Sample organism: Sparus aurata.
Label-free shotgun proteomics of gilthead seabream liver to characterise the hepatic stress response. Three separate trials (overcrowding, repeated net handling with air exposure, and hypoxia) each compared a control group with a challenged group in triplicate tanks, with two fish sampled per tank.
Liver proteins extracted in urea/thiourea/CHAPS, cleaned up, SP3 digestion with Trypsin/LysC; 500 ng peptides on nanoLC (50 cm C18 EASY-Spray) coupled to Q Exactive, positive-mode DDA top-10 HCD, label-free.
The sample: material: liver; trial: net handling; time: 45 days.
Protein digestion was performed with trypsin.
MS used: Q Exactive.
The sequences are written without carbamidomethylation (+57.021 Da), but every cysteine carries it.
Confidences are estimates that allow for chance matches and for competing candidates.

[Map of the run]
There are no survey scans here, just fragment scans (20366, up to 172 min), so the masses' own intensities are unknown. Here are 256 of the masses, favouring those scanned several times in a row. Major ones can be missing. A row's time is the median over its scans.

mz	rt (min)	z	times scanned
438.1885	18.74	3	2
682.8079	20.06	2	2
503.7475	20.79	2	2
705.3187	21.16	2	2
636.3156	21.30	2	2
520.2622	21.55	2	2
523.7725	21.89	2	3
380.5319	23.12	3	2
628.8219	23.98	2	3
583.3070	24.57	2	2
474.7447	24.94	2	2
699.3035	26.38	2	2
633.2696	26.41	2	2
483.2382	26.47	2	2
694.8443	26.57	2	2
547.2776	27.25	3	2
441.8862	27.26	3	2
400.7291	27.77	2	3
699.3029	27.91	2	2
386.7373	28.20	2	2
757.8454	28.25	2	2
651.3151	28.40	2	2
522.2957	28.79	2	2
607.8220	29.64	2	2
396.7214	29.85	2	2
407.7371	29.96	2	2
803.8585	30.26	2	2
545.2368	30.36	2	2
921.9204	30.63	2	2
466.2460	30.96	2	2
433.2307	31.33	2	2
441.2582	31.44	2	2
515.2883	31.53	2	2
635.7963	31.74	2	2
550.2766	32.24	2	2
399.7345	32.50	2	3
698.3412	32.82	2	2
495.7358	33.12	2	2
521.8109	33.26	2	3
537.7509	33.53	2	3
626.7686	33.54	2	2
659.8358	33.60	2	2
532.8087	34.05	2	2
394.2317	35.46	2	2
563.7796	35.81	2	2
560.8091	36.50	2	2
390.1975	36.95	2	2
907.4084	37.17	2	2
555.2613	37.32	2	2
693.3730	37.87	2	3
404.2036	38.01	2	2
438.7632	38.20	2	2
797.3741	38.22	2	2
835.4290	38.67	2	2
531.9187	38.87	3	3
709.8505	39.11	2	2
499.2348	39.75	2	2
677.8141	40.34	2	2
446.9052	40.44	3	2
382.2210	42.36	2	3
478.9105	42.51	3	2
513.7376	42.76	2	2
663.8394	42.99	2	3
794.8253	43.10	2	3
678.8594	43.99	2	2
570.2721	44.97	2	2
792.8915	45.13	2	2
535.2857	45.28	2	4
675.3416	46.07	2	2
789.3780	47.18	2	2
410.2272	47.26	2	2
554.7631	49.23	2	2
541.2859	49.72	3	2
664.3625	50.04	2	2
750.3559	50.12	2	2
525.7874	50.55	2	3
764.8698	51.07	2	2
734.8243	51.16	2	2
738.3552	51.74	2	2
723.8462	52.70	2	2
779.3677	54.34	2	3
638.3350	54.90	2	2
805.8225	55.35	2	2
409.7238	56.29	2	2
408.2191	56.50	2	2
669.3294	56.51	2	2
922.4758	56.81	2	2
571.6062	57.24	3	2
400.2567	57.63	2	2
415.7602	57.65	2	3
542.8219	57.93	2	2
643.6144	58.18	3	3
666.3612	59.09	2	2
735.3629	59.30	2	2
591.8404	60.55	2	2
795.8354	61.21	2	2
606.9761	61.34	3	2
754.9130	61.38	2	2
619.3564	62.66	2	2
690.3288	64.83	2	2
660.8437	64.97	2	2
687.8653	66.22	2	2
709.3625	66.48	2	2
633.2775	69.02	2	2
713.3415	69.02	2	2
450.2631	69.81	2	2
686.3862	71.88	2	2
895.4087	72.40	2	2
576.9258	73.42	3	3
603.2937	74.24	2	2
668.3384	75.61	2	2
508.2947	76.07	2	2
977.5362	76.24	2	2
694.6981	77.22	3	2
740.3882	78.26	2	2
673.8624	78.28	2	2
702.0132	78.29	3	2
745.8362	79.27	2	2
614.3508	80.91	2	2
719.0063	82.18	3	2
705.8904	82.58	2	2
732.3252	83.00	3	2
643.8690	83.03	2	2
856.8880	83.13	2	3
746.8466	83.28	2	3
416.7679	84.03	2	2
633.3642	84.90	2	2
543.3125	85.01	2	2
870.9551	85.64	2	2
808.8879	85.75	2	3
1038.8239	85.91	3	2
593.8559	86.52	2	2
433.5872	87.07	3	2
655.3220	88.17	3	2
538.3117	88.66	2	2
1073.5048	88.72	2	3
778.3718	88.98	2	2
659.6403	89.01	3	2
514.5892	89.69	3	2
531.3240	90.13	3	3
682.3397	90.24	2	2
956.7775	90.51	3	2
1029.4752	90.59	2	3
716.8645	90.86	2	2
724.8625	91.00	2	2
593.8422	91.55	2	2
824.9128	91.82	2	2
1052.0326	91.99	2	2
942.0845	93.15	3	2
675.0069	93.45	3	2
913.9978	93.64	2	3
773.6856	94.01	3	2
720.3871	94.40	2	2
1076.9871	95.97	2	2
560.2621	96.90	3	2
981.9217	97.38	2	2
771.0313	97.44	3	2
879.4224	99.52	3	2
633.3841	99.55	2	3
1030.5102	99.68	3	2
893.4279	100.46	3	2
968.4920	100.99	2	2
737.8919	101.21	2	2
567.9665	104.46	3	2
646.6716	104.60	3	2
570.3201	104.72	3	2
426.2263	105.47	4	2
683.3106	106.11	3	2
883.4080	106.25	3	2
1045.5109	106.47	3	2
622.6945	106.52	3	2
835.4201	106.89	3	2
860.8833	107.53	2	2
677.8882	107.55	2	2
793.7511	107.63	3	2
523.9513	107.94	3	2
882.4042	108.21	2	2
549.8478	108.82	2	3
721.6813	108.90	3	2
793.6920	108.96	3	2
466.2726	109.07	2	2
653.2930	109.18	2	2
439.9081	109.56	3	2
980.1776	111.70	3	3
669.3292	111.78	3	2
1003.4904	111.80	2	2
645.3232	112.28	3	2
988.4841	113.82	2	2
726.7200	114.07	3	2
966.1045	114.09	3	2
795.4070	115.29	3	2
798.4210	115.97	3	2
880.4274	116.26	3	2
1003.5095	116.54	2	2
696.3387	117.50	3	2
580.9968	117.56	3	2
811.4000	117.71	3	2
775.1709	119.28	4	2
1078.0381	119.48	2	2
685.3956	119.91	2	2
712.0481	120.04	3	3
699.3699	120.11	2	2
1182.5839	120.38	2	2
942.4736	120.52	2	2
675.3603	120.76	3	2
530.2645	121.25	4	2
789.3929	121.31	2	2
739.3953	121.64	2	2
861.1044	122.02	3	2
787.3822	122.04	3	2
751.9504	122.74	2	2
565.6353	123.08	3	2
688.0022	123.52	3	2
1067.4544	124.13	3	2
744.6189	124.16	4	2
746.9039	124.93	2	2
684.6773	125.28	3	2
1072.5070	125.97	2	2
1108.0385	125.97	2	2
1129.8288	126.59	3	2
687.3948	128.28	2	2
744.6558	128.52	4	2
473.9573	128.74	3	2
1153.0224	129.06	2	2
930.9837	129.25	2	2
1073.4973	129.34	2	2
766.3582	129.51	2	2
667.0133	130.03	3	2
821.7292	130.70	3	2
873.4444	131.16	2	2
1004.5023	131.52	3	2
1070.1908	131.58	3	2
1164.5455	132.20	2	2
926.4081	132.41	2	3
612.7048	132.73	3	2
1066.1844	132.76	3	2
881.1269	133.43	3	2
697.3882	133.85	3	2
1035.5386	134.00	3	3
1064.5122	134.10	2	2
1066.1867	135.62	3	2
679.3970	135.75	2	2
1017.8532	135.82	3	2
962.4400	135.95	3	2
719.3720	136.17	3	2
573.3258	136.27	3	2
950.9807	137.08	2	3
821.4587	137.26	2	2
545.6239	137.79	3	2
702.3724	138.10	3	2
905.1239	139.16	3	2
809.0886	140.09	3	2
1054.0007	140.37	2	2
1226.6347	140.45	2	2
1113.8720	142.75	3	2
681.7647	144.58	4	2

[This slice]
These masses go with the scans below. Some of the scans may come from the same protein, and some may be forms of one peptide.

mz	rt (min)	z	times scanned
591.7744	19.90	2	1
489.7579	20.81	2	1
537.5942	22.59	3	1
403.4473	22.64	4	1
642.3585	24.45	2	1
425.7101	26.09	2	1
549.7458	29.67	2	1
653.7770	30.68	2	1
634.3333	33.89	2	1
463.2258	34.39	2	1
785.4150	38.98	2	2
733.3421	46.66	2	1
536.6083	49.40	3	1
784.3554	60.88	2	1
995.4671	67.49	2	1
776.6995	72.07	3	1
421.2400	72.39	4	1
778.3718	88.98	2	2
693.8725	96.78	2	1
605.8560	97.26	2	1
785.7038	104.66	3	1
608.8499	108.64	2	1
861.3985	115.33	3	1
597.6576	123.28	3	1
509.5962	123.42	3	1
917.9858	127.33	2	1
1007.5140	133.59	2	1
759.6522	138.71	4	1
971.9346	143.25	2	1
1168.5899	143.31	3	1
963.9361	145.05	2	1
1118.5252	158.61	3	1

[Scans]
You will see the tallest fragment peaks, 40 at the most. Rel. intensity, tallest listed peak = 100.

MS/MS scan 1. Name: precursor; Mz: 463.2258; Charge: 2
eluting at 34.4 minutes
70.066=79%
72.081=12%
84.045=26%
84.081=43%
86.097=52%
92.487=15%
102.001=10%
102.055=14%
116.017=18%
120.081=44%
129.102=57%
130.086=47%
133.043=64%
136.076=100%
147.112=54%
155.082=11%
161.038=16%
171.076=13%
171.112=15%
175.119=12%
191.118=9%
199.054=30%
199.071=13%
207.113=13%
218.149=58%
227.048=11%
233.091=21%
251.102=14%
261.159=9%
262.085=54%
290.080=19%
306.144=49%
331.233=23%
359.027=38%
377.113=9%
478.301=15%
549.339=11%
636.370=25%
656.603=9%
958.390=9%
What it could be:
1. CESAFLAK | 0.99
Source protein: Large ribosomal subunit protein eL24 (RPL24, A0A671V7J4)
Peak identities: 147.112 -> y1 | 218.149 -> y2 | 331.233 -> y3 | 478.301 -> y4 | 549.339 -> y5 | 636.370 -> y6 | 290.080 -> b2 | 377.113 -> b3 | 129.102 -> y1-H2O | 130.086 -> y1-NH3 | 133.043 -> a1 | 262.085 -> a2 | 261.159 -> internal-FL | 306.144 -> internal-SAF | 84.045 -> imm E-H2O | 84.081 -> imm K-NH3 | 86.097 -> imm L/I | 102.055 -> imm E | 120.081 -> imm F

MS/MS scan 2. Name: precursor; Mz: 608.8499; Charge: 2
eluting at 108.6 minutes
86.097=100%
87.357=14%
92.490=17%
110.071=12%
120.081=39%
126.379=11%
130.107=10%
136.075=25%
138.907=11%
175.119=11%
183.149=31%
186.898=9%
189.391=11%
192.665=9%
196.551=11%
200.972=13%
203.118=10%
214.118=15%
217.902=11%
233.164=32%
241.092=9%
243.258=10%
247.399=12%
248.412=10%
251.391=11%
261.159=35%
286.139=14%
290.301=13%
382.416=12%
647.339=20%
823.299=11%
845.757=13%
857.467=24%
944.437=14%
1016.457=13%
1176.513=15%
What it could be:
1. FLVPIETIER | 0.70
Source protein: Endonuclease (ENDOG, A0A671V0P1), if the peptide is right
Peak identities: 175.119 -> y1 | 647.339 -> y5 | 857.467 -> y7 | 261.159 -> b2 | 233.164 -> a2 | 86.097 -> imm L/I | 120.081 -> imm F

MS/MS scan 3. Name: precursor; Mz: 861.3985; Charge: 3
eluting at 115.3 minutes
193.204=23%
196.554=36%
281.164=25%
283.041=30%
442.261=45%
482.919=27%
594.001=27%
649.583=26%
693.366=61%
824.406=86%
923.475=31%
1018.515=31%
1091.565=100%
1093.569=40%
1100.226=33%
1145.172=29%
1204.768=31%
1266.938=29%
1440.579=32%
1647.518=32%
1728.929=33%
What it could be:
1. LENGPTNVGDEYSDPAVMNYLGAR | 0.60
Source protein: Uncharacterized protein (A0A671XAA4), if the peptide is right
Peak identities: 693.366 -> y6 | 824.406 -> y7 | 923.475 -> y8 | 1091.565 -> y10

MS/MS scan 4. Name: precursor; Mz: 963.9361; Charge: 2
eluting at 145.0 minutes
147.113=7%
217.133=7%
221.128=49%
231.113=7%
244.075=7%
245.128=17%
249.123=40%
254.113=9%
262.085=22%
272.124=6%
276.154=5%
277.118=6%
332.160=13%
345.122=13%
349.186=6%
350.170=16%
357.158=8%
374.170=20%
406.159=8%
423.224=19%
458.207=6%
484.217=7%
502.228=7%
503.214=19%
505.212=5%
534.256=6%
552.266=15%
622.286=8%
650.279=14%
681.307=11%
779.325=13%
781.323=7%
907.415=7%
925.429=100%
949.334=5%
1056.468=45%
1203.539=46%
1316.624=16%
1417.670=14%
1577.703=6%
What it could be:
1. TFTCTLFMPFEEFEK | 0.99
Source protein: Kynurenine 3-monooxygenase (KMO, A0A671TRG2)
Peak identities: 147.113 -> y1 | 276.154 -> y2 | 423.224 -> y3 | 552.266 -> y4 | 681.307 -> y5 | 925.429 -> y7 | 1056.468 -> y8 | 1203.539 -> y9 | 1316.624 -> y10 | 1417.670 -> y11 | 1577.703 -> y12 | 249.123 -> b2 | 350.170 -> b3 | 534.256 -> y4-H2O | 907.415 -> y7-H2O | 231.113 -> b2-H2O | 332.160 -> b3-H2O | 221.128 -> a2 | 217.133 -> internal-PF-CO | 244.075 -> internal-TC-H2O | 245.128 -> internal-PF | 262.085 -> internal-TC | 277.118 -> internal-FE | 374.170 -> internal-PFE | 406.159 -> internal-FEE | 503.214 -> internal-PFEE | 505.212 -> internal-MPFE | 650.279 -> internal-PFEEF | 779.325 -> internal-PFEEFE

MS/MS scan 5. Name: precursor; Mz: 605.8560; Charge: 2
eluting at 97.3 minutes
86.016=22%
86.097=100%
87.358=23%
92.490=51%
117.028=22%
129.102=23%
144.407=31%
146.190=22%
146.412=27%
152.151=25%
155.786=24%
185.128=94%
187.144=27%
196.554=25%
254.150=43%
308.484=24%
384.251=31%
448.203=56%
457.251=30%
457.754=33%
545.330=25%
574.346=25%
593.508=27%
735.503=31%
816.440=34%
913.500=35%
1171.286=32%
What it could be:
1. ALLPGVVLN(deam)GEK | 0.75
Source protein: Cytochrome b-c1 complex subunit Rieske, mitochondrial (UQCRFS1, A0A0F6MX77), if the peptide is right
Peak identities: 448.203 -> y4 | 816.440 -> y8 | 913.500 -> y9 | 457.251 -> y9^2+ | 185.128 -> b2 | 129.102 -> y1-H2O | 254.150 -> internal-PGV | 86.097 -> imm L/I | 457.754 -> y9^2+ 13C

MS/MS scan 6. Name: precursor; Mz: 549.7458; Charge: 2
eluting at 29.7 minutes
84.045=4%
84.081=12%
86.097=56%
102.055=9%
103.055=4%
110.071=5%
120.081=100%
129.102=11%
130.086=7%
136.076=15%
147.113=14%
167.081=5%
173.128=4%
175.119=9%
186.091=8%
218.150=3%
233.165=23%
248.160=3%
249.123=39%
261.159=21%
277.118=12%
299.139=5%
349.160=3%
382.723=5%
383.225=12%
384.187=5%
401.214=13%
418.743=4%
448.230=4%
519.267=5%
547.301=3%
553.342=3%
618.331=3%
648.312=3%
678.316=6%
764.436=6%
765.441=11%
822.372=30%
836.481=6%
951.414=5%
What it could be:
1. FEGSYNPER | 0.99
Source protein: Vacuolar protein sorting 26 homolog B, like (VPS26B, A0A671U056)
Peak identities: 175.119 -> y1 | 401.214 -> y3 | 678.316 -> y5 | 822.372 -> y7 | 951.414 -> y8 | 277.118 -> b2 | 384.187 -> y3-NH3 | 249.123 -> a2 | 84.045 -> imm E-H2O | 102.055 -> imm E | 120.081 -> imm F | 136.076 -> imm Y

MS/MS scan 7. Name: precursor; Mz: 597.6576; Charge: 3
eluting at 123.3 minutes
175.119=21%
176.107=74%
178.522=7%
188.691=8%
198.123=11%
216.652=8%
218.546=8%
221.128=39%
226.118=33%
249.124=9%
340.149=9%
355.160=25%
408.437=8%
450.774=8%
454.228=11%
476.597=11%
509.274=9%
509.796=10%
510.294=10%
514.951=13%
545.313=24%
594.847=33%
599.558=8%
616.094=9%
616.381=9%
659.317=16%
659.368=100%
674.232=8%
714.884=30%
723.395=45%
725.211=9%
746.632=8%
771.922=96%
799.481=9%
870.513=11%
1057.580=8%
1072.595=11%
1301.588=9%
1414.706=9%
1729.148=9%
What it could be:
1. FTPQEVAMATVTALRR | 0.99
Source protein: Fructose-bisphosphate aldolase B (aldob, P53447)
Peak identities: 175.119 -> y1 | 616.381 -> y5 | 509.796 -> y9^2+ | 545.313 -> y10^2+ | 594.847 -> y11^2+ | 659.368 -> y12^2+ | 723.395 -> y13^2+ | 771.922 -> y14^2+ | 514.951 -> y14^3+ | 249.124 -> b2 | 799.481 -> y7-NH3 | 870.513 -> y8-NH3 | 1072.595 -> y10-NH3 | 714.884 -> y13-NH3^2+ | 221.128 -> a2 | 198.123 -> internal-PQ-CO | 226.118 -> internal-PQ | 355.160 -> internal-PQE | 454.228 -> internal-PQEV | 510.294 -> y9^2+ 13C

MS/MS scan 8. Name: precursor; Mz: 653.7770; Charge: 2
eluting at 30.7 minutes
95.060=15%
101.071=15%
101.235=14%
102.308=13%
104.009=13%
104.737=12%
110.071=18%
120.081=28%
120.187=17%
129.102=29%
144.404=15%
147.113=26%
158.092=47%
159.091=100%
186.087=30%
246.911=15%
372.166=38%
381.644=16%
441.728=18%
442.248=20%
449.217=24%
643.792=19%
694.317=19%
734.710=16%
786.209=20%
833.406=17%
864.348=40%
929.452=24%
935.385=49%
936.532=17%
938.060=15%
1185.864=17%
What it could be:
1. NAWADNADACAK | 0.90
Source protein: SAC1 like phosphatidylinositide phosphatase b (SACM1L, A0A671UPA0)
Peak identities: 147.113 -> y1 | 449.217 -> y4 | 864.348 -> y8 | 935.385 -> y9 | 186.087 -> b2 | 372.166 -> b3 | 129.102 -> y1-H2O | 158.092 -> a2 | 159.091 -> imm W

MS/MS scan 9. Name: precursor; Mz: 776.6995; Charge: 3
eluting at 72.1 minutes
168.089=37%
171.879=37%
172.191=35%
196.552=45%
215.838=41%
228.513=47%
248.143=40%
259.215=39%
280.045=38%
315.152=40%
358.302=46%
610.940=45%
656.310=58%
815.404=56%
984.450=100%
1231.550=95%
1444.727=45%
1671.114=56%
What it could be:
1. RWELTEEGTEIAEQGSHEAR | 0.60
Source protein: Phenylalanine--tRNA ligase alpha subunit (FARSA, A0A671Y4H1), if the peptide is right
Peak identities: 656.310 -> y6 | 984.450 -> y9 | 815.404 -> b6 | 1231.550 -> b10

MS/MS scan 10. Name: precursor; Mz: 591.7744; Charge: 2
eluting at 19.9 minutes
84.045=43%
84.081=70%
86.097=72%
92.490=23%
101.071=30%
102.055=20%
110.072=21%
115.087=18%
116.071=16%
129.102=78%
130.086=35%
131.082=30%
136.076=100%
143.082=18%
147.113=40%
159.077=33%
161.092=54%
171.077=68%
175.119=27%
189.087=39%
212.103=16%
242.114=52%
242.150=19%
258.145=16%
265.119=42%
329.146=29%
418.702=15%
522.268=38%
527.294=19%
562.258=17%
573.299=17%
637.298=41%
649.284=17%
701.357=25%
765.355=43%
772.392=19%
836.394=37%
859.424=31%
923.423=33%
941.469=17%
What it could be:
1. TSASAQDSM(ox)IR | 0.99
Source protein: Platelet-activating factor acetylhydrolase (PLA2G7, A0A671VME2)
Peak identities: 175.119 -> y1 | 522.268 -> y4 | 637.298 -> y5 | 765.355 -> y6 | 836.394 -> y7 | 418.702 -> y7^2+ | 923.423 -> y8 | 189.087 -> b2 | 573.299 -> y5-CH4SO | 701.357 -> y6-CH4SO | 772.392 -> y7-CH4SO | 859.424 -> y8-CH4SO | 171.077 -> b2-H2O | 242.114 -> b3-H2O | 329.146 -> b4-H2O | 161.092 -> a2 | 84.045 -> imm Q-NH3 | 86.097 -> imm L/I | 101.071 -> imm Q

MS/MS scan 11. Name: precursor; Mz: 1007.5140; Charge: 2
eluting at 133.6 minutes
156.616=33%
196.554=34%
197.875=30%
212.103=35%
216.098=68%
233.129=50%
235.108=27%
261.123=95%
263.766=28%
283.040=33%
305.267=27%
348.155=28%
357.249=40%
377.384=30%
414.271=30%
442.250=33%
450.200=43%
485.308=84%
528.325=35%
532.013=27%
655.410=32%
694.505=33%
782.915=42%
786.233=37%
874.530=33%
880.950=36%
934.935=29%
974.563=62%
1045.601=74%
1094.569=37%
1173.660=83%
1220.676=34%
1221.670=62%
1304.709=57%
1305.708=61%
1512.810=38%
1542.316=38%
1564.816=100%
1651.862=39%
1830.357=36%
What it could be:
1. SGAFSPYMQATAFAVAGPLK | 0.90
Source protein: Cytochrome b-c1 complex subunit Rieske, mitochondrial (UQCRFS1, A0A0F6MX77)
Peak identities: 357.249 -> y3 | 414.271 -> y4 | 485.308 -> y5 | 655.410 -> y7 | 974.563 -> y10 | 1045.601 -> y11 | 1173.660 -> y12 | 1304.709 -> y13 | 1564.816 -> y15 | 782.915 -> y15^2+ | 1651.862 -> y16 | 216.098 -> b3 | 450.200 -> b5 | 233.129 -> internal-PY-CO | 235.108 -> internal-FS | 261.123 -> internal-PY | 348.155 -> internal-SPY | 1305.708 -> y13 13C

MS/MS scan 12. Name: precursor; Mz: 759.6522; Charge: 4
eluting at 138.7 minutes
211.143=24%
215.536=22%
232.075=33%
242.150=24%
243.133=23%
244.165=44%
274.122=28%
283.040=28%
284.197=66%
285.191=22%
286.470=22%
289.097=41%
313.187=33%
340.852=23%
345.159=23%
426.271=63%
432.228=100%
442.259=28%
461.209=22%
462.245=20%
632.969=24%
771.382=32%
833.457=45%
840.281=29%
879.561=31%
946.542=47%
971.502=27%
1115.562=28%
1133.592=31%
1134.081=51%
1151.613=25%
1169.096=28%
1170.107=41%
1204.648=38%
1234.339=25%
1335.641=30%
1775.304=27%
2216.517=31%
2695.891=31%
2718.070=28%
What it could be:
1. GLIAAICAGPTALLAHGIGYGSTVTTHPGMK | 0.90
Source protein: protein deglycase (PARK7, A0A671VZE2)
Peak identities: 432.228 -> y4 | 771.382 -> y7 | 971.502 -> y9 | 1115.562 -> y11 | 1335.641 -> y13 | 1133.592 -> y23^2+ | 1169.096 -> y24^2+ | 284.197 -> b3 | 426.271 -> b5 | 289.097 -> internal-CAG | 345.159 -> internal-AIC

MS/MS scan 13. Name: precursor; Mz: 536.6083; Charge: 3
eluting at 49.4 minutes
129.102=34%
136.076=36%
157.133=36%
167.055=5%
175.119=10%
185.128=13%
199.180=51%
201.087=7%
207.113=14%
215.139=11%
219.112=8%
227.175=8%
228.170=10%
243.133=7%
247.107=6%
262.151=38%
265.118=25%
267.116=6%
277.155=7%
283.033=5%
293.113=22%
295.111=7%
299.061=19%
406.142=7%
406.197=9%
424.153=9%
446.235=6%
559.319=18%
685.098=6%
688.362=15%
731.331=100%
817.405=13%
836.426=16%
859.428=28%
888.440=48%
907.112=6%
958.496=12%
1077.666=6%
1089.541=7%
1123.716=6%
What it could be:
1. IIEYMVKPQEDSR | 0.99
Source protein: Formimidoyltransferase-cyclodeaminase (FTCD, A0A671YZ77)
Peak identities: 175.119 -> y1 | 262.151 -> y2 | 731.331 -> y6 | 859.428 -> y7 | 958.496 -> y8 | 1089.541 -> y9 | 227.175 -> b2 | 199.180 -> a2 | 215.139 -> internal-IE-CO | 228.170 -> internal-VK | 243.133 -> internal-IE | 265.118 -> internal-EY-CO | 267.116 -> internal-YM-CO | 293.113 -> internal-EY | 295.111 -> internal-YM | 406.142 -> internal-EYM-H2O | 406.197 -> internal-IEY | 424.153 -> internal-EYM | 136.076 -> imm Y

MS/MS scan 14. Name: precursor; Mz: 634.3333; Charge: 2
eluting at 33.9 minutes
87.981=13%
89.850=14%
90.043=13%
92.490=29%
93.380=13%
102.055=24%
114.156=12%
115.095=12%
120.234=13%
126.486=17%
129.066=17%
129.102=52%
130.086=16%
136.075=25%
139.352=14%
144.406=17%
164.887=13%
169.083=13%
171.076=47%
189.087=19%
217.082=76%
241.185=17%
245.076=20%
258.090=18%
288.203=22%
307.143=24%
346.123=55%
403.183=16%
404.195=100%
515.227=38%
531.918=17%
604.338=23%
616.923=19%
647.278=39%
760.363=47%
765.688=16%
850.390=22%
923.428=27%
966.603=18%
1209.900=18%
What it could be: not identified

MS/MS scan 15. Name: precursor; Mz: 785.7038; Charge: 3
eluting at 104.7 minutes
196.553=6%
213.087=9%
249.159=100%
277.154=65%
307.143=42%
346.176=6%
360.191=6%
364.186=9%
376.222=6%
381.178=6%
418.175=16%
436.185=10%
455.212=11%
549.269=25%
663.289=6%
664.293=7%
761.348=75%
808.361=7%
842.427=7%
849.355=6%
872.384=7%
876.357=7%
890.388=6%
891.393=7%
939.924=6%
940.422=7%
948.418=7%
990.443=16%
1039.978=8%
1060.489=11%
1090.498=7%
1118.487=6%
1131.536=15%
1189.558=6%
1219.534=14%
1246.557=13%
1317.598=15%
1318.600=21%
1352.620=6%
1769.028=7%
What it could be:
1. LYVTYFGGHADAGLEPDLECK | 0.99
Source protein: Alanine--tRNA ligase (AARS, A0A671VHR4)
Peak identities: 307.143 -> y2 | 436.185 -> y3 | 549.269 -> y4 | 664.293 -> y5 | 761.348 -> y6 | 381.178 -> y6^2+ | 890.388 -> y7 | 1060.489 -> y9 | 1131.536 -> y10 | 1246.557 -> y11 | 1317.598 -> y12 | 939.924 -> y17^2+ | 990.443 -> y18^2+ | 1039.978 -> y19^2+ | 277.154 -> b2 | 376.222 -> b3 | 1352.620 -> b13 | 418.175 -> y3-H2O | 872.384 -> y7-H2O | 249.159 -> a2 | 213.087 -> internal-PD | 346.176 -> internal-YVT-H2O | 364.186 -> internal-YVT | 455.212 -> internal-LEPD | 940.422 -> y17^2+ 13C | 1318.600 -> y12 13C

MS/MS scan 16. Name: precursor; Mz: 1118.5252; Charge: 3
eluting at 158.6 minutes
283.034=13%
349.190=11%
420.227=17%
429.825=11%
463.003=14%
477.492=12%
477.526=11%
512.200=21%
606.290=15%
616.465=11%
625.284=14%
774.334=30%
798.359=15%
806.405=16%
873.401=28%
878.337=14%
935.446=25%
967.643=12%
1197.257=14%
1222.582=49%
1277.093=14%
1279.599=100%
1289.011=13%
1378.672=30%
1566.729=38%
What it could be:
1. EAVDDIMVTLNEAASEVGMVGGMVESIADAMAK | 0.90
Source protein: Talin 2a (TLN2, A0A671WEH4)
Peak identities: 349.190 -> y3 | 420.227 -> y4 | 606.290 -> y6 | 806.405 -> y8 | 935.446 -> y9 | 1222.582 -> y12 | 1279.599 -> y13 | 1378.672 -> y14 | 1566.729 -> y16 | 774.334 -> b7 | 873.401 -> b8 | 512.200 -> b5-H2O | 625.284 -> b6-H2O

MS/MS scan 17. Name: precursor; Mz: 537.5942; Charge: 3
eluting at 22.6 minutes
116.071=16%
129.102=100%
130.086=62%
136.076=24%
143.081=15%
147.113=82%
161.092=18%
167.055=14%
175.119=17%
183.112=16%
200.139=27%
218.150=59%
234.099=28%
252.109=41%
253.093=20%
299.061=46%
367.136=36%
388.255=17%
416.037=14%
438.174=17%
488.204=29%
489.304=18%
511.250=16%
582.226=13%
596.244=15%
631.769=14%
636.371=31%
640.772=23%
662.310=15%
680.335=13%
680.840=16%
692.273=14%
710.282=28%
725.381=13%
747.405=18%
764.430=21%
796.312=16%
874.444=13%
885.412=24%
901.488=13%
What it could be:
1. GGHDAGSQHQFTGIAK | 0.99
Source protein: ATP synthase membrane subunit k (atp5md, A0A671UAD0)
Peak identities: 147.113 -> y1 | 218.150 -> y2 | 388.255 -> y4 | 489.304 -> y5 | 636.371 -> y6 | 764.430 -> y7 | 901.488 -> y8 | 680.335 -> y13^2+ | 252.109 -> b3 | 367.136 -> b4 | 438.174 -> b5 | 582.226 -> b7 | 710.282 -> b8 | 488.204 -> b10^2+ | 640.772 -> b13^2+ | 129.102 -> y1-H2O | 130.086 -> y1-NH3 | 200.139 -> y2-H2O | 747.405 -> y7-NH3 | 234.099 -> b3-H2O | 692.273 -> b8-H2O | 631.769 -> b13-H2O^2+ | 253.093 -> internal-HD | 680.840 -> y13^2+ 13C

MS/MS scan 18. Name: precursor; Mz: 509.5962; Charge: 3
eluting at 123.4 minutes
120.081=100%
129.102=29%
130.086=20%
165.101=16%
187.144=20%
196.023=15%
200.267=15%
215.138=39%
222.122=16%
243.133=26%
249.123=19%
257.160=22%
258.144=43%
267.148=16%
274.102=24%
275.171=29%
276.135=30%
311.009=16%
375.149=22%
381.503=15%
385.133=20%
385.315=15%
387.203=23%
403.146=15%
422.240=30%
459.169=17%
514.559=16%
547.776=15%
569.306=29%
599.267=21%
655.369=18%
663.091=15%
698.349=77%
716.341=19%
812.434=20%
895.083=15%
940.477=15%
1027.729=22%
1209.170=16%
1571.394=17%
What it could be:
1. ITTGDEVIEFFQK | 0.99
Source protein: Kynurenine 3-monooxygenase (KMO, A0A671TRG2)
Peak identities: 275.171 -> y2 | 422.240 -> y3 | 569.306 -> y4 | 698.349 -> y5 | 215.138 -> b2 | 716.341 -> b7 | 129.102 -> y1-H2O | 130.086 -> y1-NH3 | 257.160 -> y2-H2O | 258.144 -> y2-NH3 | 599.267 -> b6-H2O | 187.144 -> a2 | 243.133 -> internal-IE | 274.102 -> internal-TGD | 276.135 -> internal-FQ | 375.149 -> internal-TTGD | 403.146 -> internal-TGDE | 120.081 -> imm F

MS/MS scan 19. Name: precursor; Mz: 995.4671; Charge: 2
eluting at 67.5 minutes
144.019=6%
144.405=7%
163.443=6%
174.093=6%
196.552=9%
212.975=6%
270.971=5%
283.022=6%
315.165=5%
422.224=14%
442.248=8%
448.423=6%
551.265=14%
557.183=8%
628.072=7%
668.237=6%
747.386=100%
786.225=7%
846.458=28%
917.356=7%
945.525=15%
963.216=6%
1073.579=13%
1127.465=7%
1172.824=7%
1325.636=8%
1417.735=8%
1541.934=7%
What it could be:
1. SGADNEDDLQVVPVESTSK | 0.90
Source protein: pre-rRNA processing protein FTSJ3 (FTSJ3, A0A671UWL5)
Peak identities: 422.224 -> y4 | 551.265 -> y5 | 747.386 -> y7 | 846.458 -> y8 | 945.525 -> y9 | 1073.579 -> y10 | 917.356 -> b9 | 557.183 -> b6-NH3

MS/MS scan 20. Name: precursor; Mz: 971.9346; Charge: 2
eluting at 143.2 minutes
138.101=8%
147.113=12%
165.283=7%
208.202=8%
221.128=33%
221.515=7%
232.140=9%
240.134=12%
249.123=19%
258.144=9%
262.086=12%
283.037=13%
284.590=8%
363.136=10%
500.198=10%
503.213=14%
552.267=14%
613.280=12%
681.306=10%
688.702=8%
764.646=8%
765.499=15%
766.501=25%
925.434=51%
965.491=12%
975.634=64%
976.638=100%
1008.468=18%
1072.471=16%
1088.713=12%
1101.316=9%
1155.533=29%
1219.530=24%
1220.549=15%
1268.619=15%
Relative to scan 4, this peptide measures about 16.00 Da heavier. The peaks in common include that scan's b2, y1, y4, y5 and y7. Shifted by that mass: scan 4's y8 to 1072.471, y9 to 1219.530.
What it could be:
1. TFTCTLFM(ox)PFEEFEK | 0.99
Source protein: Kynurenine 3-monooxygenase (KMO, A0A671TRG2)
Peak identities: 147.113 -> y1 | 552.267 -> y4 | 681.306 -> y5 | 925.434 -> y7 | 1072.471 -> y8 | 1219.530 -> y9 | 249.123 -> b2 | 258.144 -> y2-H2O | 1008.468 -> y8-CH4SO | 1155.533 -> y9-CH4SO | 1268.619 -> y10-CH4SO | 221.128 -> a2 | 503.213 -> internal-PFEE

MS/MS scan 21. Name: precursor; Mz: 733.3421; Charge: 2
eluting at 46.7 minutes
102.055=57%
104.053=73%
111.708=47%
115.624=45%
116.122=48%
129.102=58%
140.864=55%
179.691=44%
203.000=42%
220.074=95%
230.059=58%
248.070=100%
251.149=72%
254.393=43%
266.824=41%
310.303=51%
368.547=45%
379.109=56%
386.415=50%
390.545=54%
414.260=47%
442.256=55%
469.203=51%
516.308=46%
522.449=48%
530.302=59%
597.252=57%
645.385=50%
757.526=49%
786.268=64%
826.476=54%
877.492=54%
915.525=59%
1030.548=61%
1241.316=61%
What it could be:
1. CSMGDAVQTGQALK | 0.90
Source protein: Mannose-6-phosphate isomerase (MPI, A0A671X7M3)
Peak identities: 516.308 -> y5 | 915.525 -> y9 | 1030.548 -> y10 | 248.070 -> b2 | 379.109 -> b3 | 129.102 -> y1-H2O | 826.476 -> y8-H2O | 230.059 -> b2-H2O | 220.074 -> a2 | 104.053 -> imm M

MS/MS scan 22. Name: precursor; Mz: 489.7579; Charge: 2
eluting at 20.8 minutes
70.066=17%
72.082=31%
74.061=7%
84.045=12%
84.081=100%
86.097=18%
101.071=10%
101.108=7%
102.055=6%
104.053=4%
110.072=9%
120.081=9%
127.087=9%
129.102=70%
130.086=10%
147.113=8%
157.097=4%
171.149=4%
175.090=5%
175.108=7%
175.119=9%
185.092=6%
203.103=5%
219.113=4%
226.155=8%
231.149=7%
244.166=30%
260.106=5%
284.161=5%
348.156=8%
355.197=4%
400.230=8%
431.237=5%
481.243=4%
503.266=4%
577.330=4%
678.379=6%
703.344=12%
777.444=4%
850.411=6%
What it could be:
1. KFAEMQPK | 0.99
Source protein: Eukaryotic translation elongation factor 1 gamma (EEF1G, A0A671VRJ6)
Peak identities: 147.113 -> y1 | 244.166 -> y2 | 503.266 -> y4 | 703.344 -> y6 | 850.411 -> y7 | 129.102 -> y1-H2O | 130.086 -> y1-NH3 | 226.155 -> y2-H2O | 355.197 -> y3-NH3 | 101.108 -> a1 | 481.243 -> precursor-NH3^2+ | 348.156 -> internal-FAE | 70.066 -> imm P | 84.045 -> imm E-H2O | 84.081 -> imm K-NH3 | 101.071 -> imm Q | 102.055 -> imm E | 104.053 -> imm M | 120.081 -> imm F

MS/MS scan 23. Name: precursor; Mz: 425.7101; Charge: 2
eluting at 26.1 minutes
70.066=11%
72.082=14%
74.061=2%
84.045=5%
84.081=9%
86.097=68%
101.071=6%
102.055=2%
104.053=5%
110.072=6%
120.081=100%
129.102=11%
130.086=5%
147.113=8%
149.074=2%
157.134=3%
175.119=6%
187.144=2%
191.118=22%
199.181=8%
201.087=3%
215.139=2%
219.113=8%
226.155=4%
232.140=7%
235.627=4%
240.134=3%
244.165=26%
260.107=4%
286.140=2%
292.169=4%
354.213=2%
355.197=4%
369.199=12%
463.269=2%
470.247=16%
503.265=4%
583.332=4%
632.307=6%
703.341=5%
Against scan 22, the neutral mass is about 128.10 Da lighter. Recurring here: scan 22's y1, y2, y4 and y6.
What it could be:
1. FAEMQPK | 0.99
Source protein: Eukaryotic translation elongation factor 1 gamma (EEF1G, A0A671VRJ6)
Peak identities: 147.113 -> y1 | 244.165 -> y2 | 503.265 -> y4 | 632.307 -> y5 | 703.341 -> y6 | 219.113 -> b2 | 129.102 -> y1-H2O | 130.086 -> y1-NH3 | 226.155 -> y2-H2O | 354.213 -> y3-H2O | 355.197 -> y3-NH3 | 191.118 -> a2 | 201.087 -> internal-AE | 260.107 -> internal-MQ | 70.066 -> imm P | 84.045 -> imm E-H2O | 84.081 -> imm K-NH3 | 101.071 -> imm Q | 102.055 -> imm E | 104.053 -> imm M | 120.081 -> imm F

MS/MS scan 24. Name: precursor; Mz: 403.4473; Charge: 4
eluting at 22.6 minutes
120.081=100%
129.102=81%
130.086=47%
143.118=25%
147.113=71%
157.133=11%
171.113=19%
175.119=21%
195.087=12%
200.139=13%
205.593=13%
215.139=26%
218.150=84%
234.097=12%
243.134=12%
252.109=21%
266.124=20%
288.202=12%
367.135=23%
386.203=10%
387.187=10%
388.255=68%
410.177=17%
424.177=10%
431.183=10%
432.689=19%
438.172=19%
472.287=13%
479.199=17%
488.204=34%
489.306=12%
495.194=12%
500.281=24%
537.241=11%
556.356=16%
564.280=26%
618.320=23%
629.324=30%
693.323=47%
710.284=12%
The same neutral mass as scan 17, in a different charge state and at about the same time. Recurring here: that scan's b4, b5, b8, b10^2+, y1, y2, y4 and y5.
What it could be:
1. GGHDAGSQHQFTGIAK | 0.99
Source protein: ATP synthase membrane subunit k (atp5md, A0A671UAD0)
Peak identities: 147.113 -> y1 | 218.150 -> y2 | 388.255 -> y4 | 489.306 -> y5 | 252.109 -> b3 | 367.135 -> b4 | 438.172 -> b5 | 495.194 -> b6 | 710.284 -> b8 | 424.177 -> b9^2+ | 488.204 -> b10^2+ | 129.102 -> y1-H2O | 130.086 -> y1-NH3 | 200.139 -> y2-H2O | 234.097 -> b3-H2O | 479.199 -> b10-H2O^2+ | 410.177 -> a5 | 143.118 -> internal-GI-CO | 171.113 -> internal-GI | 195.087 -> internal-GH | 266.124 -> internal-QH | 120.081 -> imm F

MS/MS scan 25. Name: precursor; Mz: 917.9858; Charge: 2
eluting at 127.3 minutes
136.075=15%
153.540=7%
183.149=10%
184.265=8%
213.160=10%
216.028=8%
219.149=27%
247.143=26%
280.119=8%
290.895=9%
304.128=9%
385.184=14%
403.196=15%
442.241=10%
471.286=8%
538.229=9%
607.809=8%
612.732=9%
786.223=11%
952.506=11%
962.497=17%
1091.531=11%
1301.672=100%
What it could be:
1. VFSSIPLEGLGQSELMK | 0.90
Source protein: Phenylalanine--tRNA ligase alpha subunit (FARSA, A0A671Y4H1)
Peak identities: 962.497 -> y9 | 1091.531 -> y10 | 1301.672 -> y12 | 247.143 -> b2 | 403.196 -> b4-H2O | 219.149 -> a2

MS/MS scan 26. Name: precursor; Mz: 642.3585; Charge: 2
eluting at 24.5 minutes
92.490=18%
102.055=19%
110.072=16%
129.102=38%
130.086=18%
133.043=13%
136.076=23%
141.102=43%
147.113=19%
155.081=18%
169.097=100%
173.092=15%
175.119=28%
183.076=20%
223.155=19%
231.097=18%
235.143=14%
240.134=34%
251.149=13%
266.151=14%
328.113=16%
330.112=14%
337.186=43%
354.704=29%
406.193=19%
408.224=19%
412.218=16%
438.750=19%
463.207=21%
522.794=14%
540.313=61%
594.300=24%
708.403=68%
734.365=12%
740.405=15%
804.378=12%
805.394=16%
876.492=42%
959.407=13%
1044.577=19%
What it could be:
1. APAPAPAPAPPAQK | 0.99
Source protein: SEC24 homolog C, COPII coat complex component (sec24c, A0A671WJJ9)
Peak identities: 147.113 -> y1 | 540.313 -> y5 | 708.403 -> y7 | 354.704 -> y7^2+ | 876.492 -> y9 | 438.750 -> y9^2+ | 1044.577 -> y11 | 522.794 -> y11^2+ | 169.097 -> b2 | 240.134 -> b3 | 337.186 -> b4 | 408.224 -> b5 | 129.102 -> y1-H2O | 130.086 -> y1-NH3 | 141.102 -> a2 | 266.151 -> internal-PAP

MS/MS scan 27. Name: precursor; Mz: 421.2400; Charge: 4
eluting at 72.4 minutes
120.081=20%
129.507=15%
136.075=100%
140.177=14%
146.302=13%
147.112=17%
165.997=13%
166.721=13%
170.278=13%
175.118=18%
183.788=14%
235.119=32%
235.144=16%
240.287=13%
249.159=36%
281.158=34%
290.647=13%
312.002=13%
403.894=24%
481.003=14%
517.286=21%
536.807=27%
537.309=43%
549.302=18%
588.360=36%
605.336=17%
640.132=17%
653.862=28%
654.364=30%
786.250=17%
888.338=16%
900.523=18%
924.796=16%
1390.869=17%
What it could be:
1. VYIPHGLILDRTER | 0.90
Source protein: Hypoxanthine phosphoribosyltransferase (HPRT1, A0A671X0N9)
Peak identities: 175.118 -> y1 | 281.158 -> y4^2+ | 536.807 -> y9^2+ | 605.336 -> y10^2+ | 403.894 -> y10^3+ | 653.862 -> y11^2+ | 235.144 -> a2 | 136.075 -> imm Y | 654.364 -> y11^2+ 13C

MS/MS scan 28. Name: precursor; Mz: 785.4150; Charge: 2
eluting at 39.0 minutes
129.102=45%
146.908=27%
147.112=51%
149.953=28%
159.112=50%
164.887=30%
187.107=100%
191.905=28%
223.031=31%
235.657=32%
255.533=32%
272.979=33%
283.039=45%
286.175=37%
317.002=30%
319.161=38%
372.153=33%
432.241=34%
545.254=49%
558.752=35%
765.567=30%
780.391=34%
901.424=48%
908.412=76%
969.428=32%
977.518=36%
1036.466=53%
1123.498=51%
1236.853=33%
What it could be:
1. KADSLHQSLSALGDK | 0.90
Source protein: Alanine--tRNA ligase (AARS, A0A671VHR4)
Peak identities: 147.112 -> y1 | 319.161 -> y3 | 432.241 -> y4 | 780.391 -> b7 | 129.102 -> y1-H2O

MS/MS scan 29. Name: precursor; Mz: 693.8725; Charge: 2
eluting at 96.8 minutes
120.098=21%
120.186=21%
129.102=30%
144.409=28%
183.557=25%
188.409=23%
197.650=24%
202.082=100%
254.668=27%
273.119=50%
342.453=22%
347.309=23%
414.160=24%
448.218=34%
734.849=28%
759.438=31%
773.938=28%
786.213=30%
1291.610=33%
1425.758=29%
What it could be:
1. SNALNQVVLWDK | 0.90
Source protein: Signal peptidase complex subunit 3 (SPCS3, A0A671V648)
Peak identities: 448.218 -> y3 | 759.438 -> y6 | 202.082 -> b2 | 273.119 -> b3 | 129.102 -> y1-H2O

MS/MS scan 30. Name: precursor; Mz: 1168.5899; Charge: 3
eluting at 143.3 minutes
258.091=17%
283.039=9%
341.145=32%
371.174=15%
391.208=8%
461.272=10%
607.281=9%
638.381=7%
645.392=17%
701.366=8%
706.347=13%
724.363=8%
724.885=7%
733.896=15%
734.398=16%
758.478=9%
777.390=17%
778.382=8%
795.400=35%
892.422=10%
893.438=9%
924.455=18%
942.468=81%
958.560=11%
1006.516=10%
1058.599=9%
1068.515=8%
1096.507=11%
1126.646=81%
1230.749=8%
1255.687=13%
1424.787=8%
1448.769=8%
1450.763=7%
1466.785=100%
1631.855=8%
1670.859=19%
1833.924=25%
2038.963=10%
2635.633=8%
What it could be:
1. EHGLSTVAFPCISTGIYGFPNEPAAEIALNTVK | 0.90
Source protein: Mono-ADP ribosylhydrolase 2 (macrod2, A0A671YPJ0)
Peak identities: 461.272 -> y4 | 645.392 -> y6 | 758.478 -> y7 | 958.560 -> y9 | 1126.646 -> y11 | 1255.687 -> y12 | 1466.785 -> y14 | 733.896 -> y14^2+ | 1833.924 -> y17 | 724.363 -> b7 | 795.400 -> b8 | 942.468 -> b9 | 1448.769 -> y14-H2O | 724.885 -> y14-H2O^2+ | 607.281 -> b6-H2O | 706.347 -> b7-H2O | 777.390 -> b8-H2O | 924.455 -> b9-H2O | 258.091 -> internal-PC | 341.145 -> internal-PNE | 371.174 -> internal-PCI | 734.398 -> y14^2+ 13C

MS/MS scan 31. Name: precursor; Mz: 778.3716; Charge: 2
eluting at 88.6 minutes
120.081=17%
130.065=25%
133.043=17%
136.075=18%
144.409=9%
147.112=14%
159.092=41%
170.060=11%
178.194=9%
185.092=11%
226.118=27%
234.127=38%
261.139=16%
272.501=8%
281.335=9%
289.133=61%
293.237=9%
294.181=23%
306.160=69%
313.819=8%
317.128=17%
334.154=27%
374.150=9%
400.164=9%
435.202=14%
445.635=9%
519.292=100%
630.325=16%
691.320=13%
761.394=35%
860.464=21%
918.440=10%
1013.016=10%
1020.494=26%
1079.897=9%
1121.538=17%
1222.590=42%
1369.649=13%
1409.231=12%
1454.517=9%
What it could be:
1. WFTTCVNQPQFK | 0.99
Source protein: Eukaryotic translation elongation factor 1 gamma (EEF1G, A0A671VRJ6)
Peak identities: 147.112 -> y1 | 294.181 -> y2 | 519.292 -> y4 | 761.394 -> y6 | 860.464 -> y7 | 1020.494 -> y8 | 1121.538 -> y9 | 1222.590 -> y10 | 1369.649 -> y11 | 334.154 -> b2 | 435.202 -> b3 | 630.325 -> y5-NH3 | 306.160 -> a2 | 226.118 -> internal-QP | 374.150 -> internal-CVN | 120.081 -> imm F | 133.043 -> imm C(cam) | 159.092 -> imm W

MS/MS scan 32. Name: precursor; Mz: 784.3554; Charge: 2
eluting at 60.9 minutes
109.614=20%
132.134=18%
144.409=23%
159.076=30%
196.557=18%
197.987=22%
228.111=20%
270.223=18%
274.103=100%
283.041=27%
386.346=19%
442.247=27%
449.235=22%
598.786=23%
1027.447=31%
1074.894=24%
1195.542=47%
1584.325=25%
What it could be:
1. TGDVPAFGDCVGSASK | 0.90
Source protein: Talin 2a (TLN2, A0A671WEH4)
Peak identities: 449.235 -> y5 | 1027.447 -> y10 | 1195.542 -> y12 | 159.076 -> b2 | 274.103 -> b3

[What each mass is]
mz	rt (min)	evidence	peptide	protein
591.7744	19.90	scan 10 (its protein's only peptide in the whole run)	TSASAQDSM(ox)IR	PLA2G7 (rests on one peptide)
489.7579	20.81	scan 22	KFAEMQPK	EEF1G
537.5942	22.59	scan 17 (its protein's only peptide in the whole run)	GGHDAGSQHQFTGIAK	atp5md (rests on one peptide)
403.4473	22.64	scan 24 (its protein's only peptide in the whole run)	GGHDAGSQHQFTGIAK	atp5md (rests on one peptide)
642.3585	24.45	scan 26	APAPAPAPAPPAQK	sec24c
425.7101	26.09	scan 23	FAEMQPK	EEF1G
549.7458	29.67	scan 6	FEGSYNPER	VPS26B
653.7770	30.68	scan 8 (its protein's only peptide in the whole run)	NAWADNADACAK	SACM1L (rests on one peptide)
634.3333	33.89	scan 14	unknown	-
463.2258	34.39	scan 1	CESAFLAK	RPL24
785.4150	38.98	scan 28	KADSLHQSLSALGDK	AARS
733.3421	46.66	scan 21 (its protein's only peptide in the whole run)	CSMGDAVQTGQALK	MPI (rests on one peptide)
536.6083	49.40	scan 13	IIEYMVKPQEDSR	FTCD
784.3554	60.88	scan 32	TGDVPAFGDCVGSASK	TLN2
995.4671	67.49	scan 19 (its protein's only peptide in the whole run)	SGADNEDDLQVVPVESTSK	FTSJ3 (rests on one peptide)
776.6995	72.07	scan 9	RWELTEEGTEIAEQGSHEAR (uncertain)	FARSA, if the peptide is right
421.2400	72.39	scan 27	VYIPHGLILDRTER	HPRT1
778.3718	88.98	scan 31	WFTTCVNQPQFK	EEF1G
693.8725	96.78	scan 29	SNALNQVVLWDK	SPCS3
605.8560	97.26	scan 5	ALLPGVVLN(deam)GEK (uncertain)	UQCRFS1, if the peptide is right
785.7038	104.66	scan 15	LYVTYFGGHADAGLEPDLECK	AARS
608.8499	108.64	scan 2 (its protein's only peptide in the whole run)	FLVPIETIER (uncertain)	ENDOG, if the peptide is right (rests on one peptide)
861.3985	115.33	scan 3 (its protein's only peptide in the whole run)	LENGPTNVGDEYSDPAVMNYLGAR (uncertain)	Uncharacterized protein (A0A671XAA4), if the peptide is right (rests on one peptide)
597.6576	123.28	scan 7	FTPQEVAMATVTALRR	aldob
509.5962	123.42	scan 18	ITTGDEVIEFFQK	KMO
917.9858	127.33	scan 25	VFSSIPLEGLGQSELMK	FARSA
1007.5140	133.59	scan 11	SGAFSPYMQATAFAVAGPLK	UQCRFS1
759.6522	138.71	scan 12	GLIAAICAGPTALLAHGIGYGSTVTTHPGMK	PARK7
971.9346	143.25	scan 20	TFTCTLFM(ox)PFEEFEK	KMO
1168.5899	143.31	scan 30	EHGLSTVAFPCISTGIYGFPNEPAAEIALNTVK	macrod2
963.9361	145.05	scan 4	TFTCTLFMPFEEFEK	KMO
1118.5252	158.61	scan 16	EAVDDIMVTLNEAASEVGMVGGMVESIADAMAK	TLN2

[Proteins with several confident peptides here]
- Scans 4, 18 and 20: 2 peptides of Kynurenine 3-monooxygenase (KMO, A0A671TRG2). These scans cover residues 235-262 of its 471 residues.
- Scans 15 and 28: 2 peptides of Alanine--tRNA ligase (AARS, A0A671VHR4). These scans cover residues 141-161 and 774-788 of its 974 residues.
- Scans 16 and 32: 2 peptides of Talin 2a (TLN2, A0A671WEH4). These scans cover residues 1419-1434 and 1807-1839 of its 2545 residues.
- Scans 22, 23 and 31: 3 peptides of Eukaryotic translation elongation factor 1 gamma (EEF1G, A0A671VRJ6). These scans cover residues 190-201 and 220-227 of its 429 residues.